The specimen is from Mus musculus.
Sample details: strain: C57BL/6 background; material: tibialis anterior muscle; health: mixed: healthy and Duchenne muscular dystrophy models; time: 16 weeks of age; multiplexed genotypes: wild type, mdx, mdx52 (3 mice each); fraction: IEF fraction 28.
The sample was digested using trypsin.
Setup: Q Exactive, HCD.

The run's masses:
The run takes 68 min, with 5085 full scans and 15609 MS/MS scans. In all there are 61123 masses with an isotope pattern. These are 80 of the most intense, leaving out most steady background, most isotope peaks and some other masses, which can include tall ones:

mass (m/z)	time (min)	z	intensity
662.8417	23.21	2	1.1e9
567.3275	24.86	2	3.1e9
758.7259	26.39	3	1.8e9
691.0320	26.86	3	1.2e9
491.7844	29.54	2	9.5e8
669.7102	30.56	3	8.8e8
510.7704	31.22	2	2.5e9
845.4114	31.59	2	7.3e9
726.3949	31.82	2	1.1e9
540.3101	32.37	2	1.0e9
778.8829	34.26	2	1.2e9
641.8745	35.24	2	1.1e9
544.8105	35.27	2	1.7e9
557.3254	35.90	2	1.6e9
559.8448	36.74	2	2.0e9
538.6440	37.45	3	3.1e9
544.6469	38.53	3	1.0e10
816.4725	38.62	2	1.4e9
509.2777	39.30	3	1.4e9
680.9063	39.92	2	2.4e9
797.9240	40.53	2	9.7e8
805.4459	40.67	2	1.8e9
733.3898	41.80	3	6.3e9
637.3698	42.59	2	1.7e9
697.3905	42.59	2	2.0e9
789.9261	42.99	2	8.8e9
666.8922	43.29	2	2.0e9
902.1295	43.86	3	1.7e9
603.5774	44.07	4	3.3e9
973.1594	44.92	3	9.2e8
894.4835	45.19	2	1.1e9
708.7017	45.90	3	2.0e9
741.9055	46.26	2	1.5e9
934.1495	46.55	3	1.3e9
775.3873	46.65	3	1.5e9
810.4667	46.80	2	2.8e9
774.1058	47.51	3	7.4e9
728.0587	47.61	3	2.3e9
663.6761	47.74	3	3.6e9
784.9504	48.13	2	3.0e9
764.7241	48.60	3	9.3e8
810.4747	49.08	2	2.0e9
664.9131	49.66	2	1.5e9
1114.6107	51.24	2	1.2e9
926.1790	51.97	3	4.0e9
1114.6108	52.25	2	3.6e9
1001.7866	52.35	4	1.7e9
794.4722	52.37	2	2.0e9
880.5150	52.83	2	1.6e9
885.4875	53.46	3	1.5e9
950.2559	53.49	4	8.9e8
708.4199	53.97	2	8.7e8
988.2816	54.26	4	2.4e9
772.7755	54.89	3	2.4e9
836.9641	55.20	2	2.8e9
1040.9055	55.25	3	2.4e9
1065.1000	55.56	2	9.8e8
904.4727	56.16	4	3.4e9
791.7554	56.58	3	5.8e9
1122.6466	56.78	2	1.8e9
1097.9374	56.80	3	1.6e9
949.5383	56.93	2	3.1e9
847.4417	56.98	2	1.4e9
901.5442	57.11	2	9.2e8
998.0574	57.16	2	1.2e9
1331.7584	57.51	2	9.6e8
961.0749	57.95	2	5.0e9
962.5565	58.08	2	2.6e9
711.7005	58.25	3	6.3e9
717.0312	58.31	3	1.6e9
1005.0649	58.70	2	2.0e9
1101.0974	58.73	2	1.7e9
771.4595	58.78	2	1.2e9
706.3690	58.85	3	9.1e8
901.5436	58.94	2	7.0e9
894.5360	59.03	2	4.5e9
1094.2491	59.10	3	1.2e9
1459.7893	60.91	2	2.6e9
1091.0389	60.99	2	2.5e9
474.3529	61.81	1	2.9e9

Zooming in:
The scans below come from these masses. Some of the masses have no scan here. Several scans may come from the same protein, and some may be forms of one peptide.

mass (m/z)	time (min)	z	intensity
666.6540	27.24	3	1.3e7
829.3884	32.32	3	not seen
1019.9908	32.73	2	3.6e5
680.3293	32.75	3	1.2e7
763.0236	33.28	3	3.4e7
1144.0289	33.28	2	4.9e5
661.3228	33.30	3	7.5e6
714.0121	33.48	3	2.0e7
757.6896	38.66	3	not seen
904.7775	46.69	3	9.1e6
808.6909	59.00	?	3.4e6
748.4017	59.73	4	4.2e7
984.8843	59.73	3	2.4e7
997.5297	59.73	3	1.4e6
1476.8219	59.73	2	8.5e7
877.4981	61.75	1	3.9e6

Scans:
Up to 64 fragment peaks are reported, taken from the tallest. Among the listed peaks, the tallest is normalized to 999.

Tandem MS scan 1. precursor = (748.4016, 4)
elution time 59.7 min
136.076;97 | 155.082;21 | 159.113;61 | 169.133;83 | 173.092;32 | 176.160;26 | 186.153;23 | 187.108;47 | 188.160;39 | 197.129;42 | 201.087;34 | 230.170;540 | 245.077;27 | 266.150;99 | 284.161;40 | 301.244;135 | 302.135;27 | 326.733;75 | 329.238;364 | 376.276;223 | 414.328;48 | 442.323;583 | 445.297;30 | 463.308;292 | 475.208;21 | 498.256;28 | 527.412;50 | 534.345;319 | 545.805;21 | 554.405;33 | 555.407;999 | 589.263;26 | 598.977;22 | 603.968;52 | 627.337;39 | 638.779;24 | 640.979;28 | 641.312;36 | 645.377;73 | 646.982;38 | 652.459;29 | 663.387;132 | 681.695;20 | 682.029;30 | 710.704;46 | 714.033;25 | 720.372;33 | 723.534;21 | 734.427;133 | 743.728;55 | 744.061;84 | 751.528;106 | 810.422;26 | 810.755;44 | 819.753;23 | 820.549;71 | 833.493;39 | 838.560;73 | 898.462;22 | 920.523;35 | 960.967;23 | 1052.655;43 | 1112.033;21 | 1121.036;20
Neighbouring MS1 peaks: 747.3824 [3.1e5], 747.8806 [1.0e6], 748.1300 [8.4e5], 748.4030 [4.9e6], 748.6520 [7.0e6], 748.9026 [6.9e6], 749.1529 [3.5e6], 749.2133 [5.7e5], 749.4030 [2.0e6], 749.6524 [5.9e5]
Best match: [TMT6plex]-VILPVSVDEYQVGQLYSVAEASK[TMT6plex] with a calcium ion in place of two protons (+37.947 Da); the site is not settled
Confidence in the match: 0.90
Close rivals: none in contention
From: Phosphatidylinositol transfer protein alpha isoform (Pitpna, P53810)
Fragment ions: 376.276: y1, 463.308: y2, 534.345: y3, 663.387: y4, 734.427: y5, 833.493: y6, 920.523: y7, 329.238: b1, 442.323: b2, 555.407: b3, 652.459: b4, 751.528: b5, 838.560: b6, 1052.655: b8, 445.297: y2-H2O, 645.377: y4-H2O, 960.967: y15-H2O 2+, 820.549: b6-H2O, 301.244: a1, 414.328: a2, 527.412: a3, 723.534: a5, 159.113: int VS-CO, 169.133: int PV-CO, 173.092: int AE-CO, 187.108: int VS, 197.129: int PV, 201.087: int AE, 266.150: int PVS-H2O, 284.161: int PVS, 302.135: int SVD, 498.256: int PVSVD, 136.076: immonium Y, 230.170: whole tag

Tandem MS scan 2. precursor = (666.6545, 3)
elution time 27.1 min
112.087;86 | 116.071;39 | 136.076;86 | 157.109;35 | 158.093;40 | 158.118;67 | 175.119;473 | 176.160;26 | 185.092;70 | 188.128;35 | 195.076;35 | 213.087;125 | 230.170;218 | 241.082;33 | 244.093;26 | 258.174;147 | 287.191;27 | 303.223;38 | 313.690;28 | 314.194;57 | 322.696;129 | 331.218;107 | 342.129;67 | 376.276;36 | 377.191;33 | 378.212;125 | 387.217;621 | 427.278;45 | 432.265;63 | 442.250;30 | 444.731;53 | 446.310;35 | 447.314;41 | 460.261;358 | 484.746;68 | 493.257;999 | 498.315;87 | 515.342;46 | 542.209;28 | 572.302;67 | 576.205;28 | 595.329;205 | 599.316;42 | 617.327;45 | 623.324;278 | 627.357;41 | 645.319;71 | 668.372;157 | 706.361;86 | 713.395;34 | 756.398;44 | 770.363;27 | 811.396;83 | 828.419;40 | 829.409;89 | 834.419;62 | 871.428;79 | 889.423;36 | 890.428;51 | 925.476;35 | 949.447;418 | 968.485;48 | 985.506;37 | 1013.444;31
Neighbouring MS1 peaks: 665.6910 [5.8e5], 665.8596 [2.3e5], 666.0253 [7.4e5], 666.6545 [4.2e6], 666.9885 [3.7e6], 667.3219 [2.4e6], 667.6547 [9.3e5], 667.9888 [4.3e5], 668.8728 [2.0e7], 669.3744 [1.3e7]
Best match: [TMT6plex]-TEYM[Oxidation]QDPDEEALRR
Confidence in the match: 0.99
Close rivals: none in contention
From: LIM domain-binding protein 3 (Ldb3, Q9JKS4)
Fragment ions: 175.119: y1, 515.342: y4, 258.174: y4 2+, 322.696: y5 2+, 387.217: y6 2+, 444.731: y7 2+, 985.506: y8, 493.257: y8 2+, 331.218: b1, 460.261: b2, 623.324: b3, 770.363: b4, 1013.444: b6, 157.109: y1-H2O, 158.093: y1-NH3, 314.194: y2-NH3, 427.278: y3-NH3, 498.315: y4-NH3, 627.357: y5-NH3, 313.690: y5-H2O 2+, 756.398: y6-NH3, 378.212: y6-H2O 2+, 871.428: y7-NH3, 968.485: y8-NH3, 484.746: y8-NH3 2+, 442.250: b2-H2O, 706.361: b4-CH4SO, 834.419: b5-CH4SO, 949.447: b6-CH4SO, 303.223: a1, 432.265: a2, 595.329: a3, 645.319: precursor-CH4SO 3+, 185.092: int DP-CO, 213.087: int DP, 244.093: int QD, 342.129: int PDE, 542.209: int PDEEA, 112.087: immonium R-NH3, 136.076: immonium Y, 230.170: whole tag

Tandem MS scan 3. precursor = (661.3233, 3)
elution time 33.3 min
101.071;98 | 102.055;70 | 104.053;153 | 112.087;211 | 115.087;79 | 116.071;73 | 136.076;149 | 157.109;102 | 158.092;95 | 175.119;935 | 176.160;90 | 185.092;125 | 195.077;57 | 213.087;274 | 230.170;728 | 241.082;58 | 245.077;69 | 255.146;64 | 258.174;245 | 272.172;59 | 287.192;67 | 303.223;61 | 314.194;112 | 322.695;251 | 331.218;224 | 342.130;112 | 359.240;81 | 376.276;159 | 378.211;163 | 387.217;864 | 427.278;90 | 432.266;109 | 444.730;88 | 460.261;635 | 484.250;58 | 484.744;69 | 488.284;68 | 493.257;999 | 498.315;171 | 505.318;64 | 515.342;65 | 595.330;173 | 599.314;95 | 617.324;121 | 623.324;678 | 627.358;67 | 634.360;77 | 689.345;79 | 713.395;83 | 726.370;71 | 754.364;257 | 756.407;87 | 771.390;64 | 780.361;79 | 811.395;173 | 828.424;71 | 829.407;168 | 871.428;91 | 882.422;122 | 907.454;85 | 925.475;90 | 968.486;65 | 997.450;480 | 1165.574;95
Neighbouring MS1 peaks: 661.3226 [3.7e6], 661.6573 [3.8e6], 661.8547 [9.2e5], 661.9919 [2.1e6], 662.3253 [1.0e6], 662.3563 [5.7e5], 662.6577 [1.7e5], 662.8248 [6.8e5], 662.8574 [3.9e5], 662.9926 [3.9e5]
Against scan 2, the neutral mass is about 15.99 Da lighter. Shared peaks include that scan's b3, y1, y4, y4 2+, y5 2+, y6 2+, y7 2+ and y8 2+. Shifted by that mass: that scan's b4 to 754.364, b6 to 997.450.
Best match: [TMT6plex]-TEYMQDPDEEALRR
Confidence in the match: 0.99
Close rivals: none in contention
From: LIM domain-binding protein 3 (Ldb3, Q9JKS4)
Fragment ions: 175.119: y1, 515.342: y4, 258.174: y4 2+, 322.695: y5 2+, 387.217: y6 2+, 444.730: y7 2+, 493.257: y8 2+, 331.218: b1, 460.261: b2, 623.324: b3, 754.364: b4, 882.422: b5, 997.450: b6, 157.109: y1-H2O, 158.092: y1-NH3, 314.194: y2-NH3, 427.278: y3-NH3, 498.315: y4-NH3, 627.358: y5-NH3, 756.407: y6-NH3, 378.211: y6-H2O 2+, 871.428: y7-NH3, 968.486: y8-NH3, 484.250: y8-H2O 2+, 484.744: y8-NH3 2+, 303.223: a1, 432.266: a2, 595.330: a3, 726.370: a4, 185.092: int DP-CO, 213.087: int DP, 245.077: int DE, 342.130: int PDE, 101.071: immonium Q, 102.055: immonium E, 104.053: immonium M, 112.087: immonium R-NH3, 136.076: immonium Y, 230.170: whole tag

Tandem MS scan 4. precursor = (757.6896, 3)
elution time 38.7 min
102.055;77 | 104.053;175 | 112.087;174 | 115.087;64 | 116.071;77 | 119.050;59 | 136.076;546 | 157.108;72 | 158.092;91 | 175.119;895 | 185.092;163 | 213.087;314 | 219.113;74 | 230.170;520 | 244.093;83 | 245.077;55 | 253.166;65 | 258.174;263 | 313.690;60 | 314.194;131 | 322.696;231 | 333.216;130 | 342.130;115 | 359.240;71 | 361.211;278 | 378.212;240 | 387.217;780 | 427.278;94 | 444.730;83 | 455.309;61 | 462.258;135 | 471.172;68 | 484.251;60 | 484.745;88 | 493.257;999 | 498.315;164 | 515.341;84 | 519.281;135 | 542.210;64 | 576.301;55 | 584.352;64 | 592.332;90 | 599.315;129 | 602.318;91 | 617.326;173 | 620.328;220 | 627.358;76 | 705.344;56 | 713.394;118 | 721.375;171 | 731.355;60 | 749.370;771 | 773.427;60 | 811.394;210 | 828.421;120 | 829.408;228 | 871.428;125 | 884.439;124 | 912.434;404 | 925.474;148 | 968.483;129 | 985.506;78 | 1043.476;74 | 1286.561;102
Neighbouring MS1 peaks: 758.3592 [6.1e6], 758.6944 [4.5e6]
Compared with scan 3, the neutral mass is about 289.10 Da heavier. Shared peaks include scan 3's y1, y4, y4 2+, y5 2+, y6 2+, y7 2+ and y8 2+. Shifted by that mass: that scan's b1 to 620.328 (b4 here), b2 to 749.370 (b5 here), b3 to 912.434 (b6 here), b4 to 1043.476 (b7 here), b6 to 1286.561 (b9 here).
Best match: [TMT6plex]-MTGTEYMQDPDEEALRR
Confidence in the match: 0.99
Close rivals: none in contention
From: LIM domain-binding protein 3 (Ldb3, Q9JKS4)
Fragment ions: 175.119: y1, 515.341: y4, 258.174: y4 2+, 322.696: y5 2+, 773.427: y6, 387.217: y6 2+, 444.730: y7 2+, 985.506: y8, 493.257: y8 2+, 361.211: b1, 462.258: b2, 519.281: b3, 620.328: b4, 749.370: b5, 912.434: b6, 1043.476: b7, 1286.561: b9, 157.108: y1-H2O, 158.092: y1-NH3, 314.194: y2-NH3, 427.278: y3-NH3, 498.315: y4-NH3, 627.358: y5-NH3, 313.690: y5-H2O 2+, 378.212: y6-H2O 2+, 871.428: y7-NH3, 968.483: y8-NH3, 484.251: y8-H2O 2+, 484.745: y8-NH3 2+, 602.318: b4-H2O, 731.355: b5-H2O, 333.216: a1, 592.332: a4, 721.375: a5, 884.439: a6, 185.092: int DP-CO, 213.087: int DP, 244.093: int QD, 245.077: int DE, 342.130: int PDE, 471.172: int PDEE, 542.210: int PDEEA, 102.055: immonium E, 104.053: immonium M, 112.087: immonium R-NH3, 136.076: immonium Y, 230.170: whole tag

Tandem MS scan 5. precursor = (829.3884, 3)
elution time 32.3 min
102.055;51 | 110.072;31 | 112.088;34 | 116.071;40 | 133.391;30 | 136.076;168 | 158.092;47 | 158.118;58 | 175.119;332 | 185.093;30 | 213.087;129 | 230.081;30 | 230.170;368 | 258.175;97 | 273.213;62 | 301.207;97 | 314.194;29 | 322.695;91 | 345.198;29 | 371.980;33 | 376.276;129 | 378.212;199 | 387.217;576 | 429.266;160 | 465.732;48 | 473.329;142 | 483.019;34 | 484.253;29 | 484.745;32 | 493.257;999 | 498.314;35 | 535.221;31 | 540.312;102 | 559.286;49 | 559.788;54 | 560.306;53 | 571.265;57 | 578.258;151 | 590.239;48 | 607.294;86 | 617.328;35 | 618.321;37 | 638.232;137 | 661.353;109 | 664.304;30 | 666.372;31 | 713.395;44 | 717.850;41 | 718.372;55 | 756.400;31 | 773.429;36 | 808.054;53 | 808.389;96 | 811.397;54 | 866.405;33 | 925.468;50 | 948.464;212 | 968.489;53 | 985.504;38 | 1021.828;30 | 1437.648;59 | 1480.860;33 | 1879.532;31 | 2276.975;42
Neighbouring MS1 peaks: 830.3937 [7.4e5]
Compared with scan 2, the neutral mass is about 488.20 Da heavier. Recurring here: scan 2's y1, y4 2+, y5 2+, y6 2+, y8 and y8 2+. Moved by the same mass: that scan's b2 to 948.464 (b7 here).
Best match: [TMT6plex]-AQMTGTEYM[Oxidation]QDPDEEALRR
Confidence in the match: 0.99
Close rivals: none in contention
From: LIM domain-binding protein 3 (Ldb3, Q9JKS4)
Fragment ions: 175.119: y1, 258.175: y4 2+, 322.695: y5 2+, 773.429: y6, 387.217: y6 2+, 985.504: y8, 493.257: y8 2+, 301.207: b1, 429.266: b2, 560.306: b3, 661.353: b4, 718.372: b5, 948.464: b7, 158.092: y1-NH3, 314.194: y2-NH3, 498.314: y4-NH3, 756.400: y6-NH3, 378.212: y6-H2O 2+, 968.489: y8-NH3, 484.253: y8-H2O 2+, 484.745: y8-NH3 2+, 1437.648: b11-CH4SO, 273.213: a1, 808.054: precursor-CH4SO 3+, 185.093: int DP-CO, 213.087: int DP, 102.055: immonium E, 112.088: immonium R-NH3, 136.076: immonium Y, 230.170: whole tag, 808.389: precursor-CH4SO 3+ 13C

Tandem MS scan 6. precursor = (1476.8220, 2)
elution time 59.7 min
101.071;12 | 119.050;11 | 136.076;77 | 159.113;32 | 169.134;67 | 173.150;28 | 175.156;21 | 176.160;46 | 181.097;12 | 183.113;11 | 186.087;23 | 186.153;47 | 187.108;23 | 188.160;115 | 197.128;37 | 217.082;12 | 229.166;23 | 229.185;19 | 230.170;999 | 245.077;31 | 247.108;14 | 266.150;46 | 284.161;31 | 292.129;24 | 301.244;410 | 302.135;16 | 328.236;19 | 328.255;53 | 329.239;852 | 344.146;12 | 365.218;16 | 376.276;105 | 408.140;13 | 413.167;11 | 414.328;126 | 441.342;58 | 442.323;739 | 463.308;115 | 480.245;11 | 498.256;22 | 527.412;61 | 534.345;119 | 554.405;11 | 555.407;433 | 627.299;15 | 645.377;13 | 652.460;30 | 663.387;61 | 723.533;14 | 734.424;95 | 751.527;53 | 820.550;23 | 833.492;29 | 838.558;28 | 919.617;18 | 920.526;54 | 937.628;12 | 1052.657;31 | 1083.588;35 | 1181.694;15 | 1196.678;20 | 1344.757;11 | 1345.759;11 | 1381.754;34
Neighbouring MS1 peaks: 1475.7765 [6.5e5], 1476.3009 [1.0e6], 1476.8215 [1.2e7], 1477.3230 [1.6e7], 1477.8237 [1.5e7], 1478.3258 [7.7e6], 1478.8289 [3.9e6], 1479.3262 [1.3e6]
Against scan 1, the neutral mass is about 37.95 Da lighter. Shared peaks include that scan's b8, y1, y2, y3, y4, y5, y6 and y7.
Best match: [TMT6plex]-VILPVSVDEYQVGQLYSVAEASK[TMT6plex]
Confidence in the match: 0.99
Close rivals: none in contention
From: Phosphatidylinositol transfer protein alpha isoform (Pitpna, P53810)
Fragment ions: 376.276: y1, 463.308: y2, 534.345: y3, 663.387: y4, 734.424: y5, 833.492: y6, 920.526: y7, 1083.588: y8, 1196.678: y9, 1381.754: y11, 329.239: b1, 442.323: b2, 555.407: b3, 652.460: b4, 751.527: b5, 838.558: b6, 937.628: b7, 1052.657: b8, 1181.694: b9, 1344.757: b10, 645.377: y4-H2O, 820.550: b6-H2O, 919.617: b7-H2O, 301.244: a1, 414.328: a2, 527.412: a3, 723.533: a5, 159.113: int VS-CO, 169.134: int PV-CO, 186.087: int GQ, 187.108: int VS, 197.128: int PV, 217.082: int DE-CO, 245.077: int DE, 266.150: int PVS-H2O, 284.161: int PVS, 292.129: int YQ, 302.135: int SVD, 344.146: int VDE, 408.140: int DEY, 498.256: int PVSVD, 627.299: int PVSVDE, 101.071: immonium Q, 136.076: immonium Y, 230.170: whole tag, 1345.759: b10 13C

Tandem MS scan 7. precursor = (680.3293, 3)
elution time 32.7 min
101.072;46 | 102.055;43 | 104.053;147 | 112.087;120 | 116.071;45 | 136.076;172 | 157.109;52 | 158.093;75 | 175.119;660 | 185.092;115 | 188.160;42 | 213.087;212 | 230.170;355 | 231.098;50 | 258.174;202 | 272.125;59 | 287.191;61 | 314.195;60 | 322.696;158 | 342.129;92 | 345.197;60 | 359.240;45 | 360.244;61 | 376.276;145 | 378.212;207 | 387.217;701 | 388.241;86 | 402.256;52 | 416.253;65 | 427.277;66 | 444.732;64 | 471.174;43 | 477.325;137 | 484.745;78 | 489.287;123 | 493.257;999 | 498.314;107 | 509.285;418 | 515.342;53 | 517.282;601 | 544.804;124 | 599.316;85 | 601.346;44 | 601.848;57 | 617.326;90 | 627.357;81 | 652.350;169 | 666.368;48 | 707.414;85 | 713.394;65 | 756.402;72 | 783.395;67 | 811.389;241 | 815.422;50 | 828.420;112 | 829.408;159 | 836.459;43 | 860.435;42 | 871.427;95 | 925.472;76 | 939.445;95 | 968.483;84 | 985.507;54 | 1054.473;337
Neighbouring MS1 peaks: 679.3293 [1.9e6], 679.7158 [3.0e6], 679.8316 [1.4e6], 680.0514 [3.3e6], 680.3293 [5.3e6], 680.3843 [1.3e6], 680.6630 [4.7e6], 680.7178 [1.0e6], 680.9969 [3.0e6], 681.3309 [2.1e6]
Compared with scan 3, the neutral mass is about 57.02 Da heavier. Shared peaks include that scan's y1, y4, y4 2+, y5 2+, y6 2+, y7 2+ and y8 2+. Shifted by that mass: that scan's b1 to 388.241 (b2 here), b2 to 517.282 (b3 here), b4 to 811.389 (b5 here), b5 to 939.445 (b6 here), b6 to 1054.473 (b7 here).
Best match: [TMT6plex]-GTEYMQDPDEEALRR
Confidence in the match: 0.99
Close rivals: none in contention
From: LIM domain-binding protein 3 (Ldb3, Q9JKS4)
Fragment ions: 175.119: y1, 515.342: y4, 258.174: y4 2+, 322.696: y5 2+, 387.217: y6 2+, 444.732: y7 2+, 985.507: y8, 493.257: y8 2+, 287.191: b1, 388.241: b2, 517.282: b3, 811.389: b5, 939.445: b6, 1054.473: b7, 157.109: y1-H2O, 158.093: y1-NH3, 314.195: y2-NH3, 427.277: y3-NH3, 498.314: y4-NH3, 627.357: y5-NH3, 756.402: y6-NH3, 378.212: y6-H2O 2+, 871.427: y7-NH3, 968.483: y8-NH3, 484.745: y8-NH3 2+, 360.244: a2, 489.287: a3, 783.395: a5, 185.092: int DP-CO, 213.087: int DP, 231.098: int TE, 342.129: int PDE, 471.174: int PDEE, 101.072: immonium Q, 102.055: immonium E, 104.053: immonium M, 112.087: immonium R-NH3, 136.076: immonium Y, 230.170: whole tag

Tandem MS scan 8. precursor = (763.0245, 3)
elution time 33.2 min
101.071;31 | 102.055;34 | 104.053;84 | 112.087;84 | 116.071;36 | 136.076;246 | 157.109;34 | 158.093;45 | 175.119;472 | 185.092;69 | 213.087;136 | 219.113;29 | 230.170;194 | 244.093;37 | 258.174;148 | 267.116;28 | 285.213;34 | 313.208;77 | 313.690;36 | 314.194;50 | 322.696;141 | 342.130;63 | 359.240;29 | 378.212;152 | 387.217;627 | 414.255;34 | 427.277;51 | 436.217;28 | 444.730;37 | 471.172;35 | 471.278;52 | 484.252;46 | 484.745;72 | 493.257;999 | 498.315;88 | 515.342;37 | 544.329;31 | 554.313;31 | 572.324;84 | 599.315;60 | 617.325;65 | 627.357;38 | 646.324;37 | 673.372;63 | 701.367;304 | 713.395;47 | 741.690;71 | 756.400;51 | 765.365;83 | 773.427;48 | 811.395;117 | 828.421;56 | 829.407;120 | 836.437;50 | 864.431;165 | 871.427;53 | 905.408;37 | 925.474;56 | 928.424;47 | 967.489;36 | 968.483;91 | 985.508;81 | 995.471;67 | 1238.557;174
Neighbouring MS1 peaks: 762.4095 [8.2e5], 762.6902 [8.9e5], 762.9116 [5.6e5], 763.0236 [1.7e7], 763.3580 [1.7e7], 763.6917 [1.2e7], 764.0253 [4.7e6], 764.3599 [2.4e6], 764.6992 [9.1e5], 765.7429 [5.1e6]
Against scan 4, the neutral mass is about 16.00 Da heavier. Recurring here: scan 4's y4, y4 2+, y5 2+, y6, y6 2+, y7 2+, y8 and y8 2+. Shifted by that mass: scan 4's b5 to 765.365, b6 to 928.424.
Best match: [TMT6plex]-M[Oxidation]TGTEYMQDPDEEALRR
Confidence in the match: 0.99
Close rivals: none in contention
From: LIM domain-binding protein 3 (Ldb3, Q9JKS4)
Fragment ions: 175.119: y1, 515.342: y4, 258.174: y4 2+, 322.696: y5 2+, 773.427: y6, 387.217: y6 2+, 444.730: y7 2+, 985.508: y8, 493.257: y8 2+, 905.408: y15 2+, 765.365: b5, 928.424: b6, 157.109: y1-H2O, 158.093: y1-NH3, 313.208: y2-H2O, 314.194: y2-NH3, 427.277: y3-NH3, 498.315: y4-NH3, 627.357: y5-NH3, 313.690: y5-H2O 2+, 756.400: y6-NH3, 378.212: y6-H2O 2+, 871.427: y7-NH3, 436.217: y7-NH3 2+, 967.489: y8-H2O, 968.483: y8-NH3, 484.252: y8-H2O 2+, 484.745: y8-NH3 2+, 414.255: b2-CH4SO, 471.278: b3-CH4SO, 572.324: b4-CH4SO, 701.367: b5-CH4SO, 864.431: b6-CH4SO, 995.471: b7-CH4SO, 1238.557: b9-CH4SO, 741.690: precursor-CH4SO 3+, 185.092: int DP-CO, 213.087: int DP, 244.093: int QD, 342.130: int PDE, 471.172: int PDEE, 101.071: immonium Q, 102.055: immonium E, 104.053: immonium M, 112.087: immonium R-NH3, 136.076: immonium Y, 230.170: whole tag

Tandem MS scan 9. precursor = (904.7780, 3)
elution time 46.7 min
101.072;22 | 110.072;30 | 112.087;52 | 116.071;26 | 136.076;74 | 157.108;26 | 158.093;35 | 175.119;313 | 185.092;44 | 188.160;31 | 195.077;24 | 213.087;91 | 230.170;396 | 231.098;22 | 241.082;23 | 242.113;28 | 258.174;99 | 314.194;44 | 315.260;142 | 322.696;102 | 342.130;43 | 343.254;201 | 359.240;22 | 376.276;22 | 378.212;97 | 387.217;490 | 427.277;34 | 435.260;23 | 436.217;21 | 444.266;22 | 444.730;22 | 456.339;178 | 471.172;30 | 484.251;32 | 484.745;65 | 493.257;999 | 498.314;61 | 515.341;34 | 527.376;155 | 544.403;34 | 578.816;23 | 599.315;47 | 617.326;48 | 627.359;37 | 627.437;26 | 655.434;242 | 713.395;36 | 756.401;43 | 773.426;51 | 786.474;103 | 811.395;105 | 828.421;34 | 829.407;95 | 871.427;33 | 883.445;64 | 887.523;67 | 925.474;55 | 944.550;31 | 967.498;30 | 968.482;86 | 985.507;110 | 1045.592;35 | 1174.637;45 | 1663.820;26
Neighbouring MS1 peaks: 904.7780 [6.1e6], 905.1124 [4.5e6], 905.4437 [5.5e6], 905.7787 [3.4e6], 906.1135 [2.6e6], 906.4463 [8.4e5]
Compared with scan 5, this peptide measures about 226.17 Da heavier. Shared peaks include that scan's y1, y4 2+, y5 2+, y6, y6 2+, y8 and y8 2+. Shifted by that mass: scan 5's b1 to 527.376 (b3 here), b2 to 655.434 (b4 here), b3 to 786.474 (b5 here), b4 to 887.523 (b6 here), b5 to 944.550 (b7 here).
Best match: [TMT6plex]-ILAQMTGTEYM[Oxidation]QDPDEEALRR
Confidence in the match: 0.99
Close rivals: none in contention
From: LIM domain-binding protein 3 (Ldb3, Q9JKS4)
Fragment ions: 175.119: y1, 515.341: y4, 258.174: y4 2+, 322.696: y5 2+, 773.426: y6, 387.217: y6 2+, 444.730: y7 2+, 985.507: y8, 493.257: y8 2+, 343.254: b1, 456.339: b2, 527.376: b3, 655.434: b4, 786.474: b5, 887.523: b6, 944.550: b7, 1045.592: b8, 1174.637: b9, 157.108: y1-H2O, 158.093: y1-NH3, 314.194: y2-NH3, 427.277: y3-NH3, 498.314: y4-NH3, 627.359: y5-NH3, 756.401: y6-NH3, 378.212: y6-H2O 2+, 871.427: y7-NH3, 436.217: y7-NH3 2+, 967.498: y8-H2O, 968.482: y8-NH3, 484.251: y8-H2O 2+, 484.745: y8-NH3 2+, 1663.820: b13-CH4SO, 315.260: a1, 627.437: a4, 883.445: precursor-CH4SO 3+, 185.092: int DP-CO, 213.087: int DP, 231.098: int TE, 342.130: int PDE, 471.172: int PDEE, 101.072: immonium Q, 112.087: immonium R-NH3, 136.076: immonium Y, 230.170: whole tag

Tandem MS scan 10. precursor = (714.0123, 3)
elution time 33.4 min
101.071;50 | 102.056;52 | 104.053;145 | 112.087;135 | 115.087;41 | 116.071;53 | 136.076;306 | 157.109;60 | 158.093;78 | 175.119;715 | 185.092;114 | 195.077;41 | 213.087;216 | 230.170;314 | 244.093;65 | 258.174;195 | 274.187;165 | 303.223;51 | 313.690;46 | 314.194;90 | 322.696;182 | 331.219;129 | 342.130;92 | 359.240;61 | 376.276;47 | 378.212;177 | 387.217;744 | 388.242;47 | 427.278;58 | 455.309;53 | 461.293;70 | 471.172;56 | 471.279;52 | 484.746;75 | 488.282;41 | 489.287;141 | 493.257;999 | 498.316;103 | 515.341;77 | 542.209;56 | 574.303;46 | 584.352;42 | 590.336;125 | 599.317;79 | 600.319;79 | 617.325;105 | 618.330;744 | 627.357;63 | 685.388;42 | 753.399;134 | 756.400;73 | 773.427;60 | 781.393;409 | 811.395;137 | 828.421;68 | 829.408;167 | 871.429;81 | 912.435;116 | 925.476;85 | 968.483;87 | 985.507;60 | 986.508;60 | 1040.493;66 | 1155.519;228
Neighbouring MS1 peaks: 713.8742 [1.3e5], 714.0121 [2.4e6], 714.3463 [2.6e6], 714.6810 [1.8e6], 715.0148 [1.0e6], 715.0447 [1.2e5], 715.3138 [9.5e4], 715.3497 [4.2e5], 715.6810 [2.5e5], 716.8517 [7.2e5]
Compared with scan 7, the neutral mass is about 101.05 Da heavier. Shared peaks include that scan's y1, y4, y4 2+, y5 2+, y6 2+, y8 and y8 2+. Shifted by that mass: that scan's b1 to 388.242 (b2 here), b2 to 489.287 (b3 here), b3 to 618.330 (b4 here), b5 to 912.435 (b6 here), b6 to 1040.493 (b7 here).
Best match: [TMT6plex]-TGTEYMQDPDEEALRR
Confidence in the match: 0.99
Close rivals: none in contention
From: LIM domain-binding protein 3 (Ldb3, Q9JKS4)
Fragment ions: 175.119: y1, 515.341: y4, 258.174: y4 2+, 322.696: y5 2+, 773.427: y6, 387.217: y6 2+, 985.507: y8, 493.257: y8 2+, 331.219: b1, 388.242: b2, 489.287: b3, 618.330: b4, 781.393: b5, 912.435: b6, 1040.493: b7, 1155.519: b8, 157.109: y1-H2O, 158.093: y1-NH3, 314.194: y2-NH3, 427.278: y3-NH3, 498.316: y4-NH3, 627.357: y5-NH3, 313.690: y5-H2O 2+, 756.400: y6-NH3, 378.212: y6-H2O 2+, 871.429: y7-NH3, 968.483: y8-NH3, 484.746: y8-NH3 2+, 471.279: b3-H2O, 600.319: b4-H2O, 303.223: a1, 461.293: a3, 590.336: a4, 753.399: a5, 185.092: int DP-CO, 213.087: int DP, 244.093: int QD, 342.130: int PDE, 471.172: int PDEE, 542.209: int PDEEA, 101.071: immonium Q, 102.056: immonium E, 104.053: immonium M, 112.087: immonium R-NH3, 136.076: immonium Y, 230.170: whole tag, 986.508: y8 13C

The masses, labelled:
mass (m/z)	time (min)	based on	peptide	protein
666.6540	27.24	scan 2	[TMT6plex]-TEYM[Oxidation]QDPDEEALRR	Ldb3
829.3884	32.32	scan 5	[TMT6plex]-AQMTGTEYM[Oxidation]QDPDEEALRR	Ldb3
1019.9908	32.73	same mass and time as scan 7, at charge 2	[TMT6plex]-GTEYMQDPDEEALRR	Ldb3
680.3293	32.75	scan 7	[TMT6plex]-GTEYMQDPDEEALRR	Ldb3
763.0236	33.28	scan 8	[TMT6plex]-M[Oxidation]TGTEYMQDPDEEALRR	Ldb3
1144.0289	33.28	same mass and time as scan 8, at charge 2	[TMT6plex]-M[Oxidation]TGTEYMQDPDEEALRR	Ldb3
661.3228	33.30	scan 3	[TMT6plex]-TEYMQDPDEEALRR	Ldb3
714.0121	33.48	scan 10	[TMT6plex]-TGTEYMQDPDEEALRR	Ldb3
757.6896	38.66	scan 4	[TMT6plex]-MTGTEYMQDPDEEALRR	Ldb3
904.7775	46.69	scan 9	[TMT6plex]-ILAQMTGTEYM[Oxidation]QDPDEEALRR	Ldb3
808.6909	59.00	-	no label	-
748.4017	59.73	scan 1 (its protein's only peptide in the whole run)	[TMT6plex]-VILPVSVDEYQVGQLYSVAEASK[TMT6plex] with a calcium ion in place of two protons (+37.947 Da) (unlocalised)	Pitpna (rests on one peptide)
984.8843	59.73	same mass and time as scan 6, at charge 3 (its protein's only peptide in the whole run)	[TMT6plex]-VILPVSVDEYQVGQLYSVAEASK[TMT6plex]	Pitpna (rests on one peptide)
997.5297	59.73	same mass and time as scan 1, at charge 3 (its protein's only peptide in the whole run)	[TMT6plex]-VILPVSVDEYQVGQLYSVAEASK[TMT6plex] with a calcium ion in place of two protons (+37.947 Da); the site is not settled	Pitpna (rests on one peptide)
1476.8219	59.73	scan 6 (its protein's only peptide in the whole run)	[TMT6plex]-VILPVSVDEYQVGQLYSVAEASK[TMT6plex]	Pitpna (rests on one peptide)
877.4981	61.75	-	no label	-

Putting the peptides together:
- Scans 2, 3, 4, 5, 7, 8, 9 and 10: 6 peptides of LIM domain-binding protein 3 (Ldb3, Q9JKS4). These scans cover residues 274-294 of its 723 residues.